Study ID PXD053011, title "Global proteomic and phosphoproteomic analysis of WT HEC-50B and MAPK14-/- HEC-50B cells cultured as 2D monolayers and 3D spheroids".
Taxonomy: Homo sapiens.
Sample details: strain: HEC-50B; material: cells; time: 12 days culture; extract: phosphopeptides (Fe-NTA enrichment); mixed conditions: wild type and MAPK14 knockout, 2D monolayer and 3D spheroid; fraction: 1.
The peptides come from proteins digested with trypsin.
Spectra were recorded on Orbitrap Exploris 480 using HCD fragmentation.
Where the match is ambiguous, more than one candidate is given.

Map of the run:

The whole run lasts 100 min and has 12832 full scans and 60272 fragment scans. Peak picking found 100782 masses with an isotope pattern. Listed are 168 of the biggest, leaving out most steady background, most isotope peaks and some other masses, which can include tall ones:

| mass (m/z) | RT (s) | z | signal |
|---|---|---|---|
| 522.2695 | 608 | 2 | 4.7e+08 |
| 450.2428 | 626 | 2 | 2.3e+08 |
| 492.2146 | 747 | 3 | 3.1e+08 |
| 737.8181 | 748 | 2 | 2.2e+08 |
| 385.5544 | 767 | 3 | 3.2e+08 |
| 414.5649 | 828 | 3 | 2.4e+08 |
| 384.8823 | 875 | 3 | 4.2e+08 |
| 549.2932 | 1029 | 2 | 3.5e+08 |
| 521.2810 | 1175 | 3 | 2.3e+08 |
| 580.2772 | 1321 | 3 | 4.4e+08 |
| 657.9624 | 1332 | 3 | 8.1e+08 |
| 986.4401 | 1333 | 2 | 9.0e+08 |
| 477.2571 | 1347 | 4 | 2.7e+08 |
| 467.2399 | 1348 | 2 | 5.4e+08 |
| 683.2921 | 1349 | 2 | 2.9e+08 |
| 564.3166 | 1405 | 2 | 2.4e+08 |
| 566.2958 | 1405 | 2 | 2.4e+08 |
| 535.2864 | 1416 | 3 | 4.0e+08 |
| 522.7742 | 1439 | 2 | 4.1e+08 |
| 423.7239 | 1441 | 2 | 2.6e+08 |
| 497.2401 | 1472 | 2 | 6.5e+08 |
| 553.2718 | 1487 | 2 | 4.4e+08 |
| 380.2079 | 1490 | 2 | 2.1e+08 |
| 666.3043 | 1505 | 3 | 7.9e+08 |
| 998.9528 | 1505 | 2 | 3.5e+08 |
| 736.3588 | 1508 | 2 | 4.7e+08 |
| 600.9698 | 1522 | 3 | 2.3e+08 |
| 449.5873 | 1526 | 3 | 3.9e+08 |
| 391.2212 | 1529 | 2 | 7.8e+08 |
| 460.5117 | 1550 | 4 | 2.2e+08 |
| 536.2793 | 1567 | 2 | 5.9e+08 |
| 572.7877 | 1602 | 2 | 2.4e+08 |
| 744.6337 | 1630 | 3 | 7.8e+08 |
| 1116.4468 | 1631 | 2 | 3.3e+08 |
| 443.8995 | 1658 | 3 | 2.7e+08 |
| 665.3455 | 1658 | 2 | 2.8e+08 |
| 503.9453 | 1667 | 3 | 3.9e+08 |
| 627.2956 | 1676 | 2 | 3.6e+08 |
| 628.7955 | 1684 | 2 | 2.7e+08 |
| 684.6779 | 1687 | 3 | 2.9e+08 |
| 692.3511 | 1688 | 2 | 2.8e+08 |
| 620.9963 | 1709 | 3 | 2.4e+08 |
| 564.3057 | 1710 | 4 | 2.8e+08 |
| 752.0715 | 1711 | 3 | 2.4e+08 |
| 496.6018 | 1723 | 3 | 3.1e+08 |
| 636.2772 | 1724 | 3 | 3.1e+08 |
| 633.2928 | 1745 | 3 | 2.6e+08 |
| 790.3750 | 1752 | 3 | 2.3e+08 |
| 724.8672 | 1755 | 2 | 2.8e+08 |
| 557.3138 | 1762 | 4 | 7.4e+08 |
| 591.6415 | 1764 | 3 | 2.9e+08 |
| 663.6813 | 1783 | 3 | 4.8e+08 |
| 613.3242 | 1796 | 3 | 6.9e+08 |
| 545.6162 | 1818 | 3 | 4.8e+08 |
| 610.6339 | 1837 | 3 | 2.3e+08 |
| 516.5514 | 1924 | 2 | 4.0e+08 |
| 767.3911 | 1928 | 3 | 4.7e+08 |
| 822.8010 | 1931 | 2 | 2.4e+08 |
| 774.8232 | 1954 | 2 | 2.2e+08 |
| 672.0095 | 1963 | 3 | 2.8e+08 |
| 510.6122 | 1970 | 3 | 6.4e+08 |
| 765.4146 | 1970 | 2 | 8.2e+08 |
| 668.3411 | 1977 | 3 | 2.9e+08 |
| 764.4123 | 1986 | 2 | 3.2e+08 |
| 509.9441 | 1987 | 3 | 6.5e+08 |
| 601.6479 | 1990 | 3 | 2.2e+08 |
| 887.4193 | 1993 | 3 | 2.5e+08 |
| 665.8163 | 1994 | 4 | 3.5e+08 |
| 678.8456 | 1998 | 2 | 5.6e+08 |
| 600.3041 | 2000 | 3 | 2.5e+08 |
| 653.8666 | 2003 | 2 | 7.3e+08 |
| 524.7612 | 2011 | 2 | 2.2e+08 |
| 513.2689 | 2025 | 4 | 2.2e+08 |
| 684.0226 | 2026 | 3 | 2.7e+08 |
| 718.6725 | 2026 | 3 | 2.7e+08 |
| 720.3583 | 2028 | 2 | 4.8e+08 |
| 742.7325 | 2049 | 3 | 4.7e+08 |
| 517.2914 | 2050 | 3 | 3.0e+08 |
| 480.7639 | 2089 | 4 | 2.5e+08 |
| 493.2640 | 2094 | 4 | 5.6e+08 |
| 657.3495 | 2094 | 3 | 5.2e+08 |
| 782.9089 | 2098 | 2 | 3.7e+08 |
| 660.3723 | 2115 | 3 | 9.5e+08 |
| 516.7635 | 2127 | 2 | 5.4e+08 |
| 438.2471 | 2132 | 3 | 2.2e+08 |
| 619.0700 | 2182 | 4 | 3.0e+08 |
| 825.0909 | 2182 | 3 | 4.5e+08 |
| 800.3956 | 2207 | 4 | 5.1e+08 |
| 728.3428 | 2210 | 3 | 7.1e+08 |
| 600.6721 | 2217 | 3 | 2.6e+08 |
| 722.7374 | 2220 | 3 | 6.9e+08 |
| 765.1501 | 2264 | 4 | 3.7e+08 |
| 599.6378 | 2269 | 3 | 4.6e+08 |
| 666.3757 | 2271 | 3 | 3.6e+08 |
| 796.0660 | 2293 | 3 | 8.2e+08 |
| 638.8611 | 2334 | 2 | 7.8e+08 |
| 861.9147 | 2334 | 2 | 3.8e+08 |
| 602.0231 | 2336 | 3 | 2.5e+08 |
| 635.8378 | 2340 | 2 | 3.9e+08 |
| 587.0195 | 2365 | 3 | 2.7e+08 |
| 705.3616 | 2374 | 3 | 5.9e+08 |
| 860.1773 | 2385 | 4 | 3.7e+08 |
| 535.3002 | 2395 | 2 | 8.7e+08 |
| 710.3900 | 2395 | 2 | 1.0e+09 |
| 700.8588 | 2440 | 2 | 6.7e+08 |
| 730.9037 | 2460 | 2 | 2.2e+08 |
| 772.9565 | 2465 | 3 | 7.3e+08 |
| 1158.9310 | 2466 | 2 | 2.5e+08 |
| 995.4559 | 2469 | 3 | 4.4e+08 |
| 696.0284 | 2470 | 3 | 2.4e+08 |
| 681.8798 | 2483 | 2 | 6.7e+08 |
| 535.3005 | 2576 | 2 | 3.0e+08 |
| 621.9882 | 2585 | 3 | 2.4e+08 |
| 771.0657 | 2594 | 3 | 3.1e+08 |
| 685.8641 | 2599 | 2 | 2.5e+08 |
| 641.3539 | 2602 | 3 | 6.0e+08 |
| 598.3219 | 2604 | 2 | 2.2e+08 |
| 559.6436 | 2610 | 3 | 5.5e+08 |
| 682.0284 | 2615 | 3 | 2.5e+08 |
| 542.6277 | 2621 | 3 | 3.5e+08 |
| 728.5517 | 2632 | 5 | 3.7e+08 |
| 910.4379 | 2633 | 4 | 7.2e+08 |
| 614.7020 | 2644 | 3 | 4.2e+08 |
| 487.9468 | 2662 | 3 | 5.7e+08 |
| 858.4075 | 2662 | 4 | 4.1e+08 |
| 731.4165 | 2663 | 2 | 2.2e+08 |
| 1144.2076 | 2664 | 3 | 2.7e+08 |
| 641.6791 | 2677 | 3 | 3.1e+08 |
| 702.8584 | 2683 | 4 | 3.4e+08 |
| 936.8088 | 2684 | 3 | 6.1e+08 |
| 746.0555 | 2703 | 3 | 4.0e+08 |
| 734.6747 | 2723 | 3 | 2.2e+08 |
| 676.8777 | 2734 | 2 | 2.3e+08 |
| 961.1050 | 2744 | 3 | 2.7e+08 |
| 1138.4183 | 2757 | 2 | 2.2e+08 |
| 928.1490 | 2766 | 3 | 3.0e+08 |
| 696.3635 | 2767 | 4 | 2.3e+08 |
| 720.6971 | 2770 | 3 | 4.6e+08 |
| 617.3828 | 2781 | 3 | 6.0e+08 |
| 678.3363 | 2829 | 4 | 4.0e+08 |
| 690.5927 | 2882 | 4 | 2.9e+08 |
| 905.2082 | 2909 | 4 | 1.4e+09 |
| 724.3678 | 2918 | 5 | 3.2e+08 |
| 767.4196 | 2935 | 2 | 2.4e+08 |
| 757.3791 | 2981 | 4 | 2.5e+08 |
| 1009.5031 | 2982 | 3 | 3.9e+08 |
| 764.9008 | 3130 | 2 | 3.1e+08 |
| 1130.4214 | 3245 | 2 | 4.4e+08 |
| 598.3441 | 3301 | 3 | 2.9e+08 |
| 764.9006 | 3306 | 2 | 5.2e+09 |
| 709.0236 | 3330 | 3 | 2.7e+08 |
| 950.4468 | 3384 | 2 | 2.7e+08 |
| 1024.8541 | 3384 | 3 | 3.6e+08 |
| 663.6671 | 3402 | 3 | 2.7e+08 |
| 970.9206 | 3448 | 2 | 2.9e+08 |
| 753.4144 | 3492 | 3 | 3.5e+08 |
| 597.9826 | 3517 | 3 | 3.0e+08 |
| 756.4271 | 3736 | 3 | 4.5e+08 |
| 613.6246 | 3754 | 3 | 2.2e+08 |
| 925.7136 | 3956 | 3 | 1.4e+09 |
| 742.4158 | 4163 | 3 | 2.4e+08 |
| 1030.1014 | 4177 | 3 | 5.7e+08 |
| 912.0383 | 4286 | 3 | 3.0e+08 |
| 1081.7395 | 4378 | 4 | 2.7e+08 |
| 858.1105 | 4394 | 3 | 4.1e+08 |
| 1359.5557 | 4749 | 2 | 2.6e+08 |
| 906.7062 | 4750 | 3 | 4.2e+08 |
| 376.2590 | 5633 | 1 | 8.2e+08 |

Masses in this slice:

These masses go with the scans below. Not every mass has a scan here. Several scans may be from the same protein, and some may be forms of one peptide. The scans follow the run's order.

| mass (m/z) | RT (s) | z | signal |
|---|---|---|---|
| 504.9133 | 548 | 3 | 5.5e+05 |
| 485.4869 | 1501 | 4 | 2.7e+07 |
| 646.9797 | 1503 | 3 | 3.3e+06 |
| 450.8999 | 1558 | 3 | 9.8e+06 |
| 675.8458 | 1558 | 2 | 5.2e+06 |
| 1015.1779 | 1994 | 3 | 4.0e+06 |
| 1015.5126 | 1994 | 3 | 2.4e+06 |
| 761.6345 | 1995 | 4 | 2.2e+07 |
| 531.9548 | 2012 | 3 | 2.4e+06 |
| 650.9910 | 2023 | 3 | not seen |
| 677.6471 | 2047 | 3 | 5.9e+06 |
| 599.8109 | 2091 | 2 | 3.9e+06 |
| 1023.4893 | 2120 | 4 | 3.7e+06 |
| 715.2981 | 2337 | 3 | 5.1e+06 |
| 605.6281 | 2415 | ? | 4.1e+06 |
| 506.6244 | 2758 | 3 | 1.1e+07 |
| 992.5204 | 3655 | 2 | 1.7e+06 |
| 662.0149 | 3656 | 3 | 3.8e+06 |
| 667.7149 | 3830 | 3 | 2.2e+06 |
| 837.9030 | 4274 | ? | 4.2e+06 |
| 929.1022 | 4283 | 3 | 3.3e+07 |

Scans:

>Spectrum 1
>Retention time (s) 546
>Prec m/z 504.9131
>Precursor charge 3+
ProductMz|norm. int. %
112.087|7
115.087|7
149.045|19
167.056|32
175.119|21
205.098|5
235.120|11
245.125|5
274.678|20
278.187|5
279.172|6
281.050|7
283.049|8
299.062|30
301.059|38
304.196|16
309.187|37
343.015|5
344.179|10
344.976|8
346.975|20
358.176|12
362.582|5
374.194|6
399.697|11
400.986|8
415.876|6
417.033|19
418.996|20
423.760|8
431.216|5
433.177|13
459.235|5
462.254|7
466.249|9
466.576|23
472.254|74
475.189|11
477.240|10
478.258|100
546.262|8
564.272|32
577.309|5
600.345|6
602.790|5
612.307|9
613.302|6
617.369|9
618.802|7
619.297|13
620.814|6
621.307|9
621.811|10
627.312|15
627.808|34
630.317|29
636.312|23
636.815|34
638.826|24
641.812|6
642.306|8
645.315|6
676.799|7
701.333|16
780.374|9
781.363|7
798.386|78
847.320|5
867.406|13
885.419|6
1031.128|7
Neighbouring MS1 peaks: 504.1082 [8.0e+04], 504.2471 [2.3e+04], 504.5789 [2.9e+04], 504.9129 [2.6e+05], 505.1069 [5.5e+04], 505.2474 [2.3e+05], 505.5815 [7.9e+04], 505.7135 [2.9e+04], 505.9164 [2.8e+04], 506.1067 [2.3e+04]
Likeliest peptide: [+304.2071]-SRS[+79.9663]PHSSQSR
How sure: very strong
Protein: Msx2-interacting protein (SPEN, Q96T58)
Fragment ions: 112.087 is immonium R-NH3 | 175.119 is y1 | 245.125 is y2-NH3 | 274.678 is b2 2+ | 309.187 is b3-H3PO4 2+ | 358.176 is b3 2+ | 399.697 is y7 2+ | 459.235 is y4-H2O | 472.254 is precursor-H3PO4 3+ | 477.240 is y4 | 546.262 is y5-H2O | 564.272 is y5 | 577.309 is b8-H3PO4 2+ | 617.369 is b3-H3PO4 | 701.333 is y6 | 780.374 is y7-H2O | 781.363 is y7-NH3 | 798.386 is y7 | 867.406 is y8-H3PO4

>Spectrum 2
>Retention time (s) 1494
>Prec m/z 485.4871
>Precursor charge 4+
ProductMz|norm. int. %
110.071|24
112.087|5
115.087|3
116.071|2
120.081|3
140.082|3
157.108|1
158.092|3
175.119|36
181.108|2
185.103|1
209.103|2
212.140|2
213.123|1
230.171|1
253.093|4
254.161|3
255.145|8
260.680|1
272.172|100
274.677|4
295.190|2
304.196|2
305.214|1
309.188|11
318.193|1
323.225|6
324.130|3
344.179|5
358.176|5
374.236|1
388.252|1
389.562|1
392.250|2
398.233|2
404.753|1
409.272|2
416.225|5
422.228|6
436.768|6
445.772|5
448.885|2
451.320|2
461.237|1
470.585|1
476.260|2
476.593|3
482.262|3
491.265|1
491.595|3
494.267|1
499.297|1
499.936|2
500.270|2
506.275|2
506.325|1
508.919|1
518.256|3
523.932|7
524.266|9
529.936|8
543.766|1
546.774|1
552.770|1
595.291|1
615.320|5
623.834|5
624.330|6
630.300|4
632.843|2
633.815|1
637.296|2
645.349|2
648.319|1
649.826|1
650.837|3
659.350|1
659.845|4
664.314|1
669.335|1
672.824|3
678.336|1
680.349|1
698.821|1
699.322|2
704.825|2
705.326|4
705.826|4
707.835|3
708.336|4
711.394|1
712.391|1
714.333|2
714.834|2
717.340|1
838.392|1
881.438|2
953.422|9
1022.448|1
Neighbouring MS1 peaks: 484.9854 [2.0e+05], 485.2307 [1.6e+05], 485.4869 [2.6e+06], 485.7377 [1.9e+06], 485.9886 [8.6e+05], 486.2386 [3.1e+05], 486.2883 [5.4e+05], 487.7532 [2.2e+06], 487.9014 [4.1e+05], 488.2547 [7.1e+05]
Likeliest peptide: [+304.2071]-SRS[+79.9663]PNRFDAHDPR
How sure: very strong
Protein: Msx2-interacting protein (SPEN, Q96T58)
Fragment ions: 110.071 is immonium H | 112.087 is immonium R-NH3 | 120.081 is immonium F | 157.108 is y1-H2O | 158.092 is y1-NH3 | 175.119 is y1 | 181.108 is internal-AH-CO | 209.103 is internal-AH | 253.093 is internal-HD | 254.161 is y2-H2O | 255.145 is y2-NH3 | 272.172 is y2 | 274.677 is b2 2+ | 305.214 is tag ion | 309.188 is b3-H3PO4 2+ | 324.130 is internal-DAH | 358.176 is b3 2+ | 392.250 is b1 | 448.885 is b8 3+ | 518.256 is b10 3+ | 524.266 is y4 | 595.291 is y5 | 615.320 is b7 2+ | 623.834 is b8-H3PO4 2+ | 624.330 is b8-H3PO4 2+ isotope | 630.300 is internal-PNRFD | 659.350 is b9-H3PO4 2+ | 664.314 is b8-NH3 2+ | 672.824 is b8 2+ | 708.336 is b9 2+

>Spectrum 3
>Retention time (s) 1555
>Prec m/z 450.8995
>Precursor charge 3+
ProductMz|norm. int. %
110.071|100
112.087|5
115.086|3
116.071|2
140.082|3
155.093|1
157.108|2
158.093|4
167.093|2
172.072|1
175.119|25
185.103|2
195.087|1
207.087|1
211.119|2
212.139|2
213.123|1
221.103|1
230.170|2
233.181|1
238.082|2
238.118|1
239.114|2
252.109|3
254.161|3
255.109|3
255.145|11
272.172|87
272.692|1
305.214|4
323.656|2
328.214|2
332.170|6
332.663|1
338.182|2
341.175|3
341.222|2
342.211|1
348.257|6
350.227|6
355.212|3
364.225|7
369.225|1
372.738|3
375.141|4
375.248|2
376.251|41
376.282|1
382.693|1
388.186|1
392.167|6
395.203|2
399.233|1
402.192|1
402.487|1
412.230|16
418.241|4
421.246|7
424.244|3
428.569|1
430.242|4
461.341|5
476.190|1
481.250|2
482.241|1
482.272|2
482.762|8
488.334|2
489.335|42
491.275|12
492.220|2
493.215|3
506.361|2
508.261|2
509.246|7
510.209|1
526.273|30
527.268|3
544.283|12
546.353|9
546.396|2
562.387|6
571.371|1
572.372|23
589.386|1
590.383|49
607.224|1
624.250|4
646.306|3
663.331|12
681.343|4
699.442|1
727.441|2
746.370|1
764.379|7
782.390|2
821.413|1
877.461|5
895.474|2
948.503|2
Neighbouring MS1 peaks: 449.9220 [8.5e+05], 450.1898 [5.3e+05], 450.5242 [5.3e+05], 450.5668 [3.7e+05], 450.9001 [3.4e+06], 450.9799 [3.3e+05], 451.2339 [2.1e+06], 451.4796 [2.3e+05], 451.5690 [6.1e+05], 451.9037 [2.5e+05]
Likeliest peptide: [+304.2071]-ALTHNGT[+79.9663]PR
How sure: very strong
Protein: Ras-related GTP-binding protein C (RRAGC, Q9HB90)
Fragment ions: 110.071 is immonium H | 112.087 is immonium R-NH3 | 157.108 is y1-H2O | 158.093 is y1-NH3 | 172.072 is internal-NG | 175.119 is y1 | 211.119 is internal-TH-CO | 221.103 is internal-TH-H2O | 239.114 is internal-TH | 252.109 is internal-HN | 254.161 is y2-H2O | 255.145 is y2-NH3 | 272.172 is y2 | 305.214 is tag ion | 332.170 is y6-H3PO4 2+ | 348.257 is a1 | 355.212 is y3-H3PO4 | 364.225 is b4 2+ | 376.251 is b1 | 382.693 is y7-H3PO4 2+ | 412.230 is y4-H3PO4 | 418.241 is precursor-H3PO4 3+ | 421.246 is b5 2+ | 461.341 is a2 | 489.335 is b2 | 491.275 is b7-H3PO4 2+ | 510.209 is y4 | 526.273 is y5-H3PO4 | 562.387 is a3 | 572.372 is b3-H2O | 590.383 is b3 | 607.224 is y5-NH3 | 624.250 is y5 | 663.331 is y6-H3PO4 | 699.442 is a4 | 727.441 is b4 | 764.379 is y7-H3PO4 | 877.461 is y8-H3PO4

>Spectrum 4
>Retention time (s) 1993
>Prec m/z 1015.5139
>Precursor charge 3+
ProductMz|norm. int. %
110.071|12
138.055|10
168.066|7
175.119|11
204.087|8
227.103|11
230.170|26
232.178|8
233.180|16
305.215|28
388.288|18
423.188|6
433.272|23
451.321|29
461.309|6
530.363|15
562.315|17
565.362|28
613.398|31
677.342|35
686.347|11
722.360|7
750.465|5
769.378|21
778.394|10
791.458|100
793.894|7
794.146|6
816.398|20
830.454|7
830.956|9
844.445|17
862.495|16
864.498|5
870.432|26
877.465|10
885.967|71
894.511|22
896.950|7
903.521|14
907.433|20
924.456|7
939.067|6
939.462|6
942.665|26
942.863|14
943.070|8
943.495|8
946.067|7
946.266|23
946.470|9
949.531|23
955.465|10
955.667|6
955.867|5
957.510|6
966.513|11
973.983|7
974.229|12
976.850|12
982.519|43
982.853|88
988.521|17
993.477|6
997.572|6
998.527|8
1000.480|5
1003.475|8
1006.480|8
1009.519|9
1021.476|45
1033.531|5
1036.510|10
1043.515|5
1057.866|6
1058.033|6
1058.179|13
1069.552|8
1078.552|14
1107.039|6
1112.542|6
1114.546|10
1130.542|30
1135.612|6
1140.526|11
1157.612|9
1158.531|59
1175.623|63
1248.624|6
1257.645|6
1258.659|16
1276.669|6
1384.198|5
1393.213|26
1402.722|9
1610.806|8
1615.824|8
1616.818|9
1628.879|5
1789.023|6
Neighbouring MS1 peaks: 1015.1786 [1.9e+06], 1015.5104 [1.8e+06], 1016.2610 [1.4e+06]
Likeliest peptide: [+304.2071]-QEDTENHPK[+304.2071]T[+79.9663]PESAPENK[+304.2071] at M+1
How sure: very strong
Protein: Msx2-interacting protein (SPEN, Q96T58)
Fragment ions: 110.071 is immonium H | 227.103 is internal-PE | 305.215 is tag ion | 433.272 is b1 | 451.321 is y1 | 530.363 is internal-PK[+304.2071] | 562.315 is b2 | 565.362 is y2 | 677.342 is b3 | 778.394 is b4 | 791.458 is y4 | 844.445 is b9 2+ | 862.495 is y5 | 885.967 is b10-H3PO4 2+ | 894.511 is y11-H3PO4 2+ | 907.433 is b5 | 943.495 is y11 2+ | 949.531 is y6 | 982.519 is precursor-H3PO4 3+ | 982.853 is precursor-H3PO4 3+ isotope | 993.477 is a6 | 1021.476 is b6 | 1130.542 is a7 | 1140.526 is b7-H2O | 1157.612 is y8-H2O | 1158.531 is b7 | 1175.623 is y8 | 1258.659 is y9-H3PO4

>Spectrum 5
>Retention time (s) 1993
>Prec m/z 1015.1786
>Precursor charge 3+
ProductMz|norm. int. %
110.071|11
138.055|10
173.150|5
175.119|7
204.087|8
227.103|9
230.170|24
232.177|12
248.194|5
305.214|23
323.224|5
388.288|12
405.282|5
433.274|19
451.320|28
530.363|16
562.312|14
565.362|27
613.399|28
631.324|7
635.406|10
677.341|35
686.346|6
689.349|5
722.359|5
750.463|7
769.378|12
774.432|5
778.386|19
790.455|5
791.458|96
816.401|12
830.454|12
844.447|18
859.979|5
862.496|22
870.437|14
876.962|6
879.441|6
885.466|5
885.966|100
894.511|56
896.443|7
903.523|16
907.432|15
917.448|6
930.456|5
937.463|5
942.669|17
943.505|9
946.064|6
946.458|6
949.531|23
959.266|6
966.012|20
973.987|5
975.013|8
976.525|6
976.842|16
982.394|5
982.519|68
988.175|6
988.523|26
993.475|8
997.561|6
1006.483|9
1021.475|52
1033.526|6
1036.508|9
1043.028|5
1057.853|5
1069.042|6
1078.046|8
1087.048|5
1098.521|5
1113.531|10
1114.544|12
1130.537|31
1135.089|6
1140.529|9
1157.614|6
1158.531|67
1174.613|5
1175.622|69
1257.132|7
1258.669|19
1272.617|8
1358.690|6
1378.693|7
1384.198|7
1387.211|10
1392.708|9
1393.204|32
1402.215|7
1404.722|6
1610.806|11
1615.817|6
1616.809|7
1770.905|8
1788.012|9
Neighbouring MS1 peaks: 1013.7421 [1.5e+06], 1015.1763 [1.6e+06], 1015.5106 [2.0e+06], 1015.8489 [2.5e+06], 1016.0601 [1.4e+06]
Likeliest peptide: [+304.2071]-QEDTENHPK[+304.2071]T[+79.9663]PESAPENK[+304.2071]
How sure: very strong
Protein: Msx2-interacting protein (SPEN, Q96T58)
Fragment ions: 110.071 is immonium H | 227.103 is internal-PE | 305.214 is tag ion | 405.282 is a1 | 433.274 is b1 | 451.320 is y1 | 530.363 is internal-PK[+304.2071] | 562.312 is b2 | 565.362 is y2 | 677.341 is b3 | 774.432 is y4-NH3 | 778.386 is b4 | 791.458 is y4 | 844.447 is b9 2+ | 862.496 is y5 | 879.441 is a5 | 885.966 is b10-H3PO4 2+ | 894.511 is y11-H3PO4 2+ | 907.432 is b5 | 943.505 is y11 2+ | 949.531 is y6 | 982.519 is precursor-H3PO4 3+ | 993.475 is a6 | 1021.475 is b6 | 1069.042 is y13 2+ | 1078.046 is b14-H3PO4 2+ | 1130.537 is a7 | 1140.529 is b7-H2O | 1157.614 is y8-H2O | 1158.531 is b7 | 1175.622 is y8 | 1257.132 is y17-H3PO4 2+ | 1258.669 is y9-H3PO4 | 1788.012 is y11-H3PO4

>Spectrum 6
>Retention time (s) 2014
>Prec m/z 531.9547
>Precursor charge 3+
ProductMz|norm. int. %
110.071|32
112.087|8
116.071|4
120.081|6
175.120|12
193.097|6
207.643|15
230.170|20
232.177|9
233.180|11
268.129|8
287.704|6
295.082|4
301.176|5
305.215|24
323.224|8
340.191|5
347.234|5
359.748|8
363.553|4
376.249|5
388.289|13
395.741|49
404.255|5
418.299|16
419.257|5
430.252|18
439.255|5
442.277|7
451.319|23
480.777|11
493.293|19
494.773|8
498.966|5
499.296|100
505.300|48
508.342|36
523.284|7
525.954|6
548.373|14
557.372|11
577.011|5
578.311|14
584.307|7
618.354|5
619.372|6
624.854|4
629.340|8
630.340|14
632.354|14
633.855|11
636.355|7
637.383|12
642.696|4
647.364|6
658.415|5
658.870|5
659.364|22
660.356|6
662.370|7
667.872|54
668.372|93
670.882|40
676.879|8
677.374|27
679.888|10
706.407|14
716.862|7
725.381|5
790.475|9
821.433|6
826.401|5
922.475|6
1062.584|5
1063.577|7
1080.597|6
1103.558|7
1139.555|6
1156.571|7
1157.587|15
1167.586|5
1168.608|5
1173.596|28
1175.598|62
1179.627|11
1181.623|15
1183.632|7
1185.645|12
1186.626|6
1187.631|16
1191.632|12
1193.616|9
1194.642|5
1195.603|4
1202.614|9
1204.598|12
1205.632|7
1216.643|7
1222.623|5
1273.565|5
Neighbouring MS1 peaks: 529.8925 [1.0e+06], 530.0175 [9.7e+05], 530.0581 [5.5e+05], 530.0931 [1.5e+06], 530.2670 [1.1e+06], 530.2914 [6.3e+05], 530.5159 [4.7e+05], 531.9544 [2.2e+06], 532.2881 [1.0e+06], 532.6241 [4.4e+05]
Likeliest peptide: [+304.2071]-IRTDS[+79.9663]EGK[+304.2071]
How sure: very strong
Protein: Msx2-interacting protein (SPEN, Q96T58)
Fragment ions: 112.087 is immonium R-NH3 | 287.704 is b2 2+ | 305.215 is tag ion | 395.741 is b4 2+ | 418.299 is b1 | 430.252 is b5-H3PO4 2+ | 451.319 is y1 | 494.773 is b6-H3PO4 2+ | 499.296 is precursor-H3PO4 3+ | 508.342 is y2 | 523.284 is b7-H3PO4 2+ | 525.954 is precursor-H2O 3+ | 557.372 is b2-NH3 | 619.372 is y3-H2O | 637.383 is y3 | 658.415 is b3-NH3 | 706.407 is y4-H3PO4 | 790.475 is b4 | 821.433 is y5-H3PO4 | 922.475 is y6-H3PO4

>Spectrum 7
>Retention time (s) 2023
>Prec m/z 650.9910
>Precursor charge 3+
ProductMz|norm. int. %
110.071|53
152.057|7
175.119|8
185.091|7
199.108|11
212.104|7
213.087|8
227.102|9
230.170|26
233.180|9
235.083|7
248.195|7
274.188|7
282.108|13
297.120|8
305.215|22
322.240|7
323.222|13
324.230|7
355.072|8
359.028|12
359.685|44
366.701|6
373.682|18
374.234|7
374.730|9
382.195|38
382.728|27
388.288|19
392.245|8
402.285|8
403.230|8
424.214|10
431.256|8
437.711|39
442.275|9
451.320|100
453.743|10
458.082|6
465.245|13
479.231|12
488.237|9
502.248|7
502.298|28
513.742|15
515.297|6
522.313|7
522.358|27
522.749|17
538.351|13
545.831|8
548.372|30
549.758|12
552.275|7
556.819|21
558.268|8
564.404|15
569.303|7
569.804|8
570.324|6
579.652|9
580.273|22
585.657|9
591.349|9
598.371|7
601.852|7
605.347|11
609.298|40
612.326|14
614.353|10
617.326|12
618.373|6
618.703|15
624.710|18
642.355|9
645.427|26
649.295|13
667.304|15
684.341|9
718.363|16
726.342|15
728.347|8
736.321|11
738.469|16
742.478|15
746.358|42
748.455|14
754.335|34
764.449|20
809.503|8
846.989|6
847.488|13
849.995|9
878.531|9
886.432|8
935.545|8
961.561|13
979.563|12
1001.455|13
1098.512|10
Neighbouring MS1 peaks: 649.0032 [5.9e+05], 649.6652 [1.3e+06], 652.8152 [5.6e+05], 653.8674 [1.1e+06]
Likeliest peptide: [+304.2071]-SC[+57.0215]GHQTS[+79.9663]ASSLK[+304.2071]
How sure: weak
Could also be: [+304.2071]-SC[+57.0215]GHQT[+79.9663]SASSLK[+304.2071], very weak
Protein: Ras-related GTP-binding protein C (RRAGC, Q9HB90)
Fragment ions for the leading candidate: 110.071 is immonium H | 305.215 is tag ion | 373.682 is b4 2+ | 392.245 is b1 | 437.711 is b5 2+ | 451.320 is y1 | 479.231 is b6-H2O 2+ | 488.237 is b6 2+ | 522.749 is b7-H3PO4 2+ | 552.275 is b2 | 558.268 is b8-H3PO4 2+ | 564.404 is y2 | 609.298 is b3 | 718.363 is a4 | 728.347 is b4-H2O | 738.469 is y4 | 746.358 is b4 | 809.503 is y5 | 878.531 is y6-H3PO4

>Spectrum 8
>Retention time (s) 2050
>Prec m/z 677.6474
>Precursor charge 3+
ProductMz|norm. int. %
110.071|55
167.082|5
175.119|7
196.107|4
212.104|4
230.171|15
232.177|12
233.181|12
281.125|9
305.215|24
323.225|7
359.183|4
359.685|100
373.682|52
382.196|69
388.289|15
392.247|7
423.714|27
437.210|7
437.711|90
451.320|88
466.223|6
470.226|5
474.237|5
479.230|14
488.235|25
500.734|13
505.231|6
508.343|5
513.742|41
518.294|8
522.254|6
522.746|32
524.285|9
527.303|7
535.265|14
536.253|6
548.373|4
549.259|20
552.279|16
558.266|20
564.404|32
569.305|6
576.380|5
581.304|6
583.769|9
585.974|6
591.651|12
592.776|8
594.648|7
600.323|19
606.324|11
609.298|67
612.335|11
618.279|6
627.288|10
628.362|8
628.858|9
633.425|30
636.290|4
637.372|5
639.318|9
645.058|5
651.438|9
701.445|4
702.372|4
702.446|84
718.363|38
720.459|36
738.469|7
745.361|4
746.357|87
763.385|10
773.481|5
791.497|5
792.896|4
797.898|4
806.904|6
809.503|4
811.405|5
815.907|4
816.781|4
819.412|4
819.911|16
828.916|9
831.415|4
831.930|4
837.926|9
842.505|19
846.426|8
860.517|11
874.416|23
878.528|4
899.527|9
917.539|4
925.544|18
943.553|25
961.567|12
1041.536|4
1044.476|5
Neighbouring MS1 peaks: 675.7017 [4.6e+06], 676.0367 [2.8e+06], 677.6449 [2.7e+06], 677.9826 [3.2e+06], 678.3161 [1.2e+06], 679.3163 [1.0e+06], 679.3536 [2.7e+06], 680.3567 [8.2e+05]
Likeliest peptide: [+304.2071]-SC[+57.0215]GHQT[+79.9663]SAS[+79.9663]SLK[+304.2071]
How sure: weak
Could also be: [+304.2071]-SC[+57.0215]GHQT[+79.9663]SASS[+79.9663]LK[+304.2071], weak
Protein: Ras-related GTP-binding protein C (RRAGC, Q9HB90)
Fragment ions for the leading candidate: 110.071 is immonium H | 305.215 is tag ion | 373.682 is b4 2+ | 392.247 is b1 | 437.711 is b5 2+ | 451.320 is y1 | 479.230 is b6-H3PO4 2+ | 522.746 is b7-H3PO4 2+ | 524.285 is a2 | 552.279 is b2 | 558.266 is b8-H3PO4 2+ | 564.404 is y2 | 581.304 is a3 | 609.298 is b3 | 633.425 is y3-H2O | 651.438 is y3 | 718.363 is a4 | 720.459 is y4-H3PO4 | 746.357 is b4 | 791.497 is y5-H3PO4 | 846.426 is a5 | 874.416 is b5 | 878.528 is y6-H3PO4 | 1044.476 is b7-H3PO4

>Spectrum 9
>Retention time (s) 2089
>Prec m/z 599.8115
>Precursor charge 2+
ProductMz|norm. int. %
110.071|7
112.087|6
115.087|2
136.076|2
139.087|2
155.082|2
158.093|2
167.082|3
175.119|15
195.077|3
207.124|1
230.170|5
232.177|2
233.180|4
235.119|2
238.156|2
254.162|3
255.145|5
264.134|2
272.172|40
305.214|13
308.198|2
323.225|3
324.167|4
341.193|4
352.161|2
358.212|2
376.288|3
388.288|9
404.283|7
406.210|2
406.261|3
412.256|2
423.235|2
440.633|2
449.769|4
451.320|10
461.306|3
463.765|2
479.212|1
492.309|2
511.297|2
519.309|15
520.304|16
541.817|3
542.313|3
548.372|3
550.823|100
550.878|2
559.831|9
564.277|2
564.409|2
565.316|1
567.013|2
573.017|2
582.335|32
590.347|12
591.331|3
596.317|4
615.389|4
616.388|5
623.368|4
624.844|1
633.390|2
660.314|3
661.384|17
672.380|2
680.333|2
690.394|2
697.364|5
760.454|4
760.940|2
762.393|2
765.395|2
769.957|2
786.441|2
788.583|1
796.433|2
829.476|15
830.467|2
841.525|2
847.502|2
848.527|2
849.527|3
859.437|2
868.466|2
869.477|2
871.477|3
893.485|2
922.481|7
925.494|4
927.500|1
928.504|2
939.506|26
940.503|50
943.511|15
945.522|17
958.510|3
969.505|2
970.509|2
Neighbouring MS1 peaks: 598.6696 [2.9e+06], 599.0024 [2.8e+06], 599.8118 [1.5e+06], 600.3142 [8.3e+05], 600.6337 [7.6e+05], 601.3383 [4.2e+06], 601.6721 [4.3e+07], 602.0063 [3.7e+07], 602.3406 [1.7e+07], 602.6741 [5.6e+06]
Likeliest peptide: [+304.2071]-VDAAVS[+79.9663]PR
How sure: very strong
Protein: Msx2-interacting protein (SPEN, Q96T58)
Fragment ions: 112.087 is immonium R-NH3 | 158.093 is y1-NH3 | 175.119 is y1 | 254.162 is y2-H2O | 255.145 is y2-NH3 | 272.172 is y2 | 305.214 is tag ion | 341.193 is y3-H3PO4 | 376.288 is a1 | 404.283 is b1 | 511.297 is y5-H3PO4 | 519.309 is b2 | 550.823 is precursor-H3PO4 2+ | 582.335 is y6-H3PO4 | 590.347 is b3 | 633.390 is a4 | 661.384 is b4 | 697.364 is y7-H3PO4 | 760.454 is b5 | 829.476 is b6-H3PO4

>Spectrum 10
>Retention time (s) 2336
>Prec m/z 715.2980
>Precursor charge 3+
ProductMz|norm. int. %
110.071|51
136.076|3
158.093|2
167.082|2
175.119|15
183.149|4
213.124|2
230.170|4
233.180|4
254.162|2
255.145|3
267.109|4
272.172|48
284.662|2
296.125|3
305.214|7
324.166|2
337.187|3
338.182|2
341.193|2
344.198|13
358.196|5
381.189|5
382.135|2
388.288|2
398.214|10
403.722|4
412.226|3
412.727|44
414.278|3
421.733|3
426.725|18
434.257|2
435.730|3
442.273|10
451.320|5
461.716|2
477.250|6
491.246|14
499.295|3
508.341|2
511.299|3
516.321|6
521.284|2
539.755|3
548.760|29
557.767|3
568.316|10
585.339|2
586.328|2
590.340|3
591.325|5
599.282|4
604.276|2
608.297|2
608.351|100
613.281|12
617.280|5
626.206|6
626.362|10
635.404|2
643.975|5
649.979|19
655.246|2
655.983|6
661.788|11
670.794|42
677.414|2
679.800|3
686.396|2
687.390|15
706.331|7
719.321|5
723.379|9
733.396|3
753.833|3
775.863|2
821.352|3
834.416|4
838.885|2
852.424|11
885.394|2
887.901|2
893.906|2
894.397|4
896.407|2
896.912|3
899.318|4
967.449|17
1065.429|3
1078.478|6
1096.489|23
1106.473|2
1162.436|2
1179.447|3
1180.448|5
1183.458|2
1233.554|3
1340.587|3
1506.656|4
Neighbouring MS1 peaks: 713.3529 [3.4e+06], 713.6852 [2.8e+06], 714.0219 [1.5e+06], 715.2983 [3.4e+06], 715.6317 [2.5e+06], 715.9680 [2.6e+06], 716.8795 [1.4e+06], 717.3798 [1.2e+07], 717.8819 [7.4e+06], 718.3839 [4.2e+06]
Likeliest peptide: [+304.2071]-HGS[+79.9663]FHEDEDPIGS[+79.9663]PR
How sure: very strong
Protein: Msx2-interacting protein (SPEN, Q96T58)
Fragment ions: 110.071 is immonium H | 158.093 is y1-NH3 | 175.119 is y1 | 254.162 is y2-H2O | 255.145 is y2-NH3 | 267.109 is internal-HE | 272.172 is y2 | 284.662 is b3-H3PO4 2+ | 305.214 is tag ion | 341.193 is y3-H3PO4 | 358.196 is b4-H3PO4 2+ | 382.135 is internal-HED | 398.214 is y4-H3PO4 | 414.278 is a1 | 426.725 is b5-H3PO4 2+ | 442.273 is b1 | 491.246 is b6-H3PO4 2+ | 499.295 is b2 | 511.299 is y5-H3PO4 | 548.760 is b7-H3PO4 2+ | 568.316 is b3-H3PO4 | 608.351 is y6-H3PO4 | 613.281 is b8-H3PO4 2+ | 617.280 is y11-H3PO4 2+ | 670.794 is b9-H3PO4 2+ | 706.331 is y6 | 719.321 is b10-H3PO4 2+ | 723.379 is y7-H3PO4 | 775.863 is b11-H3PO4 2+ | 821.352 is y7 | 852.424 is y8-H3PO4 | 967.449 is y9-H3PO4 | 1065.429 is y9 | 1096.489 is y10-H3PO4 | 1233.554 is y11-H3PO4 | 1340.587 is b9-H3PO4

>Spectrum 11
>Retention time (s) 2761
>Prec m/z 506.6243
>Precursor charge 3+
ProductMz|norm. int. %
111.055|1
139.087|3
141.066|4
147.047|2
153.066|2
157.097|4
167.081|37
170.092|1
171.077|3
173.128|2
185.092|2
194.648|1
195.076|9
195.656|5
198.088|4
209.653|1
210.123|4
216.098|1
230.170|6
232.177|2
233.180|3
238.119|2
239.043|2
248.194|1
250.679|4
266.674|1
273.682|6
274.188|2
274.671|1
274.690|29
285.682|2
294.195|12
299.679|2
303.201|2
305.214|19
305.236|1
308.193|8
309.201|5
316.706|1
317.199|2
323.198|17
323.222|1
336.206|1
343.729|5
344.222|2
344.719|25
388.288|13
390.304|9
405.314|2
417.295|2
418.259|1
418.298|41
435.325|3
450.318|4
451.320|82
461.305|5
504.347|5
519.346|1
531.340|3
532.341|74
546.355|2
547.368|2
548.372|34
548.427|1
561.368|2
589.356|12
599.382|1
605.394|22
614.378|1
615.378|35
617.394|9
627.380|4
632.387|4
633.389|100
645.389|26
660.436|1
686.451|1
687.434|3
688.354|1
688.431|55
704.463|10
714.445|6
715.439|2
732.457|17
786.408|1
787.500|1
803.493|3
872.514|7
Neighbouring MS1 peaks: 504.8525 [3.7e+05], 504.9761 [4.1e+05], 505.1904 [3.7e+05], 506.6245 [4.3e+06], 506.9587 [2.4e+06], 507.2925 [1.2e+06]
Likeliest peptide: [+304.2071]-LNTVAS[+79.9663]PK[+304.2071]
How sure: very strong
Protein: Msx2-interacting protein (SPEN, Q96T58)
Fragment ions: 198.088 is internal-NT-H2O | 216.098 is internal-NT | 239.043 is internal-AS[+79.9663] | 274.690 is y2 2+ | 305.214 is tag ion | 309.201 is y3-H3PO4 2+ | 344.719 is y4-H3PO4 2+ | 390.304 is a1 | 418.298 is b1 | 451.320 is y1 | 504.347 is a2 | 532.341 is b2 | 548.372 is y2 | 605.394 is a3 | 615.378 is b3-H2O | 617.394 is y3-H3PO4 | 633.389 is b3 | 688.431 is y4-H3PO4 | 704.463 is a4 | 714.445 is b4-H2O | 732.457 is b4 | 786.408 is y4 | 787.500 is y5-H3PO4 | 803.493 is b5 | 872.514 is b6-H3PO4

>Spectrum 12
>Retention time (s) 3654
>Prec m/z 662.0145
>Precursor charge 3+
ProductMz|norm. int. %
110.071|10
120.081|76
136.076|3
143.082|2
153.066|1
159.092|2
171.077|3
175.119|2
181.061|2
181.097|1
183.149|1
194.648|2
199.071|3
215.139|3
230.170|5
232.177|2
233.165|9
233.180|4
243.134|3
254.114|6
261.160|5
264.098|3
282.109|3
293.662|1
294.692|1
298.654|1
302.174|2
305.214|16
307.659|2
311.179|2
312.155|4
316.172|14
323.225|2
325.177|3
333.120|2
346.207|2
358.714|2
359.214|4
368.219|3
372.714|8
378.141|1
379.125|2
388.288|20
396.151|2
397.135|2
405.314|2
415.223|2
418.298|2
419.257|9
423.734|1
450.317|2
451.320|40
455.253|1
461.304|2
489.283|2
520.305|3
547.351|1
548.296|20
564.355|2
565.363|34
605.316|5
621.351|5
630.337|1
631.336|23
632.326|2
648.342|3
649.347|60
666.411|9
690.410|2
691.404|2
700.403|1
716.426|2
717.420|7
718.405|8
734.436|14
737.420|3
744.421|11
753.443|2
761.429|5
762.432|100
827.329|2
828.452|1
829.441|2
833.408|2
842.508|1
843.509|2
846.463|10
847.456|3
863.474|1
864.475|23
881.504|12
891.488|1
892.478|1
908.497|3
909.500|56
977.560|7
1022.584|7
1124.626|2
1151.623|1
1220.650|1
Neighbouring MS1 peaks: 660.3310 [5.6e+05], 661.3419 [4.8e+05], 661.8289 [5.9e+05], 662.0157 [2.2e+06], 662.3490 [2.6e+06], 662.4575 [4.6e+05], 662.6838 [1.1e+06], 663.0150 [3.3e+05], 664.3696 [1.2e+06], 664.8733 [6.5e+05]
Likeliest peptide: [+304.2071]-NETLFLES[+79.9663]TNK[+304.2071]
How sure: very strong
Protein: Ras-related GTP-binding protein C (RRAGC, Q9HB90) (or a close relative)
Fragment ions: 120.081 is immonium F | 215.139 is internal-TL | 233.165 is internal-LF-CO | 243.134 is internal-LE | 261.160 is internal-LF | 305.214 is tag ion | 368.219 is y4-H3PO4 2+ | 419.257 is b1 | 451.320 is y1 | 489.283 is y6-H3PO4 2+ | 520.305 is a2 | 547.351 is y2-H2O | 548.296 is b2 | 565.363 is y2 | 621.351 is a3 | 631.336 is b3-H2O | 632.326 is b3-NH3 | 649.347 is b3 | 666.411 is y3 | 734.436 is a4 | 744.421 is b4-H2O | 762.432 is b4 | 833.408 is y4 | 864.475 is y5-H3PO4 | 881.504 is a5 | 891.488 is b5-H2O | 892.478 is b5-NH3 | 909.500 is b5 | 977.560 is y6-H3PO4 | 1022.584 is b6 | 1124.626 is y7-H3PO4 | 1151.623 is b7 | 1220.650 is b8-H3PO4

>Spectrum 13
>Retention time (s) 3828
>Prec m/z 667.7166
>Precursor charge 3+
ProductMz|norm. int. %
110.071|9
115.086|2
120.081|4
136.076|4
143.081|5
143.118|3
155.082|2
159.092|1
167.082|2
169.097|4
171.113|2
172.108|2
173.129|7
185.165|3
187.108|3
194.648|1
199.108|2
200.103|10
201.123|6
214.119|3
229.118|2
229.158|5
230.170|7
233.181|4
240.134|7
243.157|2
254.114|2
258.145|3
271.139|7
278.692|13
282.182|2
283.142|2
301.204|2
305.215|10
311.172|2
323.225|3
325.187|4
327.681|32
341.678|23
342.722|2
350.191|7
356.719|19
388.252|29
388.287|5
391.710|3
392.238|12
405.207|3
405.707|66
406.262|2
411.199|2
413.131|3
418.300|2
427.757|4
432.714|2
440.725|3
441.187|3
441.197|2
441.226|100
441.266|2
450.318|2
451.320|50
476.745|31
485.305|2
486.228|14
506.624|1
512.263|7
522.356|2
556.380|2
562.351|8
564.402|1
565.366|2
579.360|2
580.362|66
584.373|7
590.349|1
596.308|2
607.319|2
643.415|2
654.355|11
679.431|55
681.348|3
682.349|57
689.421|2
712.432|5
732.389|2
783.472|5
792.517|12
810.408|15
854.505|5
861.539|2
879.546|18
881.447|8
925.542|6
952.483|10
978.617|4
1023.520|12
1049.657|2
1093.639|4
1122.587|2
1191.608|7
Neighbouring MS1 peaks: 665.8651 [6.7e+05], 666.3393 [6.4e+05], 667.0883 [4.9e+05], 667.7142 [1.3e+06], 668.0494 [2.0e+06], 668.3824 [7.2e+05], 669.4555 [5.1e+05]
Likeliest peptide: [+304.2071]-T[+79.9663]PVQAAAVSIVEK[+304.2071]
How sure: very strong
Protein: Msx2-interacting protein (SPEN, Q96T58)
Fragment ions: 115.086 is internal-AA-CO | 143.081 is internal-AA | 143.118 is internal-AV-CO | 169.097 is internal-VS-H2O | 171.113 is internal-AV | 172.108 is internal-QA-CO | 173.129 is internal-SI-CO | 187.108 is internal-VS | 200.103 is internal-QA | 201.123 is internal-SI | 214.119 is internal-AAA | 229.118 is internal-VE | 240.134 is internal-AVS-H2O | 258.145 is internal-AVS | 271.139 is internal-QAA | 305.215 is tag ion | 325.187 is internal-PVQ | 388.252 is y4-NH3 2+ | 451.320 is y1 | 485.305 is b2-H3PO4 | 486.228 is b1 | 562.351 is y2-H2O | 580.362 is y2 | 584.373 is b3-H3PO4 | 654.355 is a3 | 679.431 is y3 | 682.349 is b3 | 712.432 is b4-H3PO4 | 783.472 is b5-H3PO4 | 792.517 is y4 | 810.408 is b4 | 854.505 is b6-H3PO4 | 861.539 is y5-H2O | 879.546 is y5 | 881.447 is b5 | 925.542 is b7-H3PO4 | 952.483 is b6 | 978.617 is y6 | 1023.520 is b7 | 1049.657 is y7 | 1122.587 is b8 | 1191.608 is b9-H2O

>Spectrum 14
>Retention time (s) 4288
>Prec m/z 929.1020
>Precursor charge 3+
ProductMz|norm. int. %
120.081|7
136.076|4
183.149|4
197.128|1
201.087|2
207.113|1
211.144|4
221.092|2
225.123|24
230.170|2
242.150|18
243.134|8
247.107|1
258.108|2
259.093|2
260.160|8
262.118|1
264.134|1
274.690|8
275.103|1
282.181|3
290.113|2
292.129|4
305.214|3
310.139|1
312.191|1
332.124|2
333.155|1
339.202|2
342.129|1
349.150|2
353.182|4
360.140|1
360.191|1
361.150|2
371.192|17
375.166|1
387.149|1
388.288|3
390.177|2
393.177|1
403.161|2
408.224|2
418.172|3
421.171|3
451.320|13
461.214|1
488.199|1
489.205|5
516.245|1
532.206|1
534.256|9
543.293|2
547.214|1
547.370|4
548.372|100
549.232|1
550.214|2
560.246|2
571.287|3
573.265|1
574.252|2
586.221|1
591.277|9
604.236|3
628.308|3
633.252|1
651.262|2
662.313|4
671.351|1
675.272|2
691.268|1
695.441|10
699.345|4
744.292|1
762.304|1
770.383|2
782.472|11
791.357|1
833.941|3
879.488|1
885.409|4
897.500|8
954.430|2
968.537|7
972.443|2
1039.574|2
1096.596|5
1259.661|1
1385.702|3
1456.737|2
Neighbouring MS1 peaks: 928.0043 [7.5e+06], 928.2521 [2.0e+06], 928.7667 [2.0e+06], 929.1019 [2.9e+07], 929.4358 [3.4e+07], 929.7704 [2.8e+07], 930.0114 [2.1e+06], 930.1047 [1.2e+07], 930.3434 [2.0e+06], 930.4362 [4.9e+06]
Likeliest peptide: [+42.0106]-SLQYGAEETPLAGS[+79.9663]YGAADSFPK[+304.2071]
How sure: strong
Could also be: [+42.0106]-SLQYGAEET[+79.9663]PLAGSYGAADSFPK[+304.2071], very weak
Protein: Ras-related GTP-binding protein C (RRAGC, Q9HB90)
Fragment ions for the leading candidate: 120.081 is immonium F | 136.076 is immonium Y | 183.149 is internal-PL-CO | 201.087 is internal-AE | 211.144 is internal-PL | 221.092 is internal-YG | 225.123 is b2-H2O | 242.150 is internal-LQ | 243.134 is b2 | 258.108 is internal-GAE | 259.093 is internal-EE | 264.134 is internal-QY-CO | 274.690 is y2 2+ | 282.181 is internal-PLA | 292.129 is internal-QY | 305.214 is tag ion | 312.191 is internal-TPL | 339.202 is internal-PLAG | 342.129 is internal-EET-H2O | 349.150 is internal-QYG | 353.182 is b3-H2O | 360.140 is internal-EET | 371.192 is b3 | 387.149 is internal-GAEE | 421.171 is internal-YGAE | 451.320 is y1 | 516.245 is b4-H2O | 534.256 is b4 | 548.372 is y2 | 573.265 is b5-H2O | 574.252 is b5-NH3 | 591.277 is b5 | 662.313 is b6 | 695.441 is y3 | 782.472 is y4 | 791.357 is b7 | 833.941 is y14-H3PO4 2+ | 879.488 is y5-H2O | 897.500 is y5 | 968.537 is y6 | 1039.574 is y7 | 1096.596 is y8 | 1259.661 is y9 | 1385.702 is y11-H3PO4 | 1456.737 is y12-H3PO4

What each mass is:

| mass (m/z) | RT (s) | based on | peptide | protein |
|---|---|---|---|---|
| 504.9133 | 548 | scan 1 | [+304.2071]-SRS[+79.9663]PHSSQSR | SPEN |
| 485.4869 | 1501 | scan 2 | [+304.2071]-SRS[+79.9663]PNRFDAHDPR | SPEN |
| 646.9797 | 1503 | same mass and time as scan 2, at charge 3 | [+304.2071]-SRS[+79.9663]PNRFDAHDPR | SPEN |
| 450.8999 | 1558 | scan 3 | [+304.2071]-ALTHNGT[+79.9663]PR | RRAGC |
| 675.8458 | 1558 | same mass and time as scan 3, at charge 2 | [+304.2071]-ALTHNGT[+79.9663]PR | RRAGC |
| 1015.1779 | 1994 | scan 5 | [+304.2071]-QEDTENHPK[+304.2071]T[+79.9663]PESAPENK[+304.2071] | SPEN |
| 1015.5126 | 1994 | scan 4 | [+304.2071]-QEDTENHPK[+304.2071]T[+79.9663]PESAPENK[+304.2071] at M+1 | SPEN |
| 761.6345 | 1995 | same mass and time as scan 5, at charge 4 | [+304.2071]-QEDTENHPK[+304.2071]T[+79.9663]PESAPENK[+304.2071] | SPEN |
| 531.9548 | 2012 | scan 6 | [+304.2071]-IRTDS[+79.9663]EGK[+304.2071] | SPEN |
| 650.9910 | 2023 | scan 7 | [+304.2071]-SC[+57.0215]GHQTS[+79.9663]ASSLK[+304.2071] (site uncertain) | RRAGC |
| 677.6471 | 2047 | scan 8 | [+304.2071]-SC[+57.0215]GHQT[+79.9663]SAS[+79.9663]SLK[+304.2071] (site uncertain) | RRAGC |
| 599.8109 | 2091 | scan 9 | [+304.2071]-VDAAVS[+79.9663]PR | SPEN |
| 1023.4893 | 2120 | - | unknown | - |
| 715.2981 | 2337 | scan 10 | [+304.2071]-HGS[+79.9663]FHEDEDPIGS[+79.9663]PR | SPEN |
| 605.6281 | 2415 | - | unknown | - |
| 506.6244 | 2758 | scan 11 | [+304.2071]-LNTVAS[+79.9663]PK[+304.2071] | SPEN |
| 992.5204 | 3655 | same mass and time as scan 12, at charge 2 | [+304.2071]-NETLFLES[+79.9663]TNK[+304.2071] | RRAGC (or a close relative) |
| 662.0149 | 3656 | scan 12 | [+304.2071]-NETLFLES[+79.9663]TNK[+304.2071] | RRAGC (or a close relative) |
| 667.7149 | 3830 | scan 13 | [+304.2071]-T[+79.9663]PVQAAAVSIVEK[+304.2071] | SPEN |
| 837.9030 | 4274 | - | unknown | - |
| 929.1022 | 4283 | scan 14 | [+42.0106]-SLQYGAEETPLAGS[+79.9663]YGAADSFPK[+304.2071] (site uncertain) | RRAGC |

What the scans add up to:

- Scans 1, 2, 4, 5, 6, 9, 10, 11 and 13: 8 peptides of Msx2-interacting protein (SPEN, Q96T58). These scans cover residues 188-200, 242-251, 1057-1064, 1266-1280, 1500-1507, 1610-1627, 1826-1838 and 2096-2103 of its 3664 residues.
- Scans 3, 7, 8, 12 and 14: 4 peptides of Ras-related GTP-binding protein C (RRAGC, Q9HB90). These scans cover residues 2-24, 88-98 and 376-396 of its 399 residues. 1 of the peptides could also come from a close relative.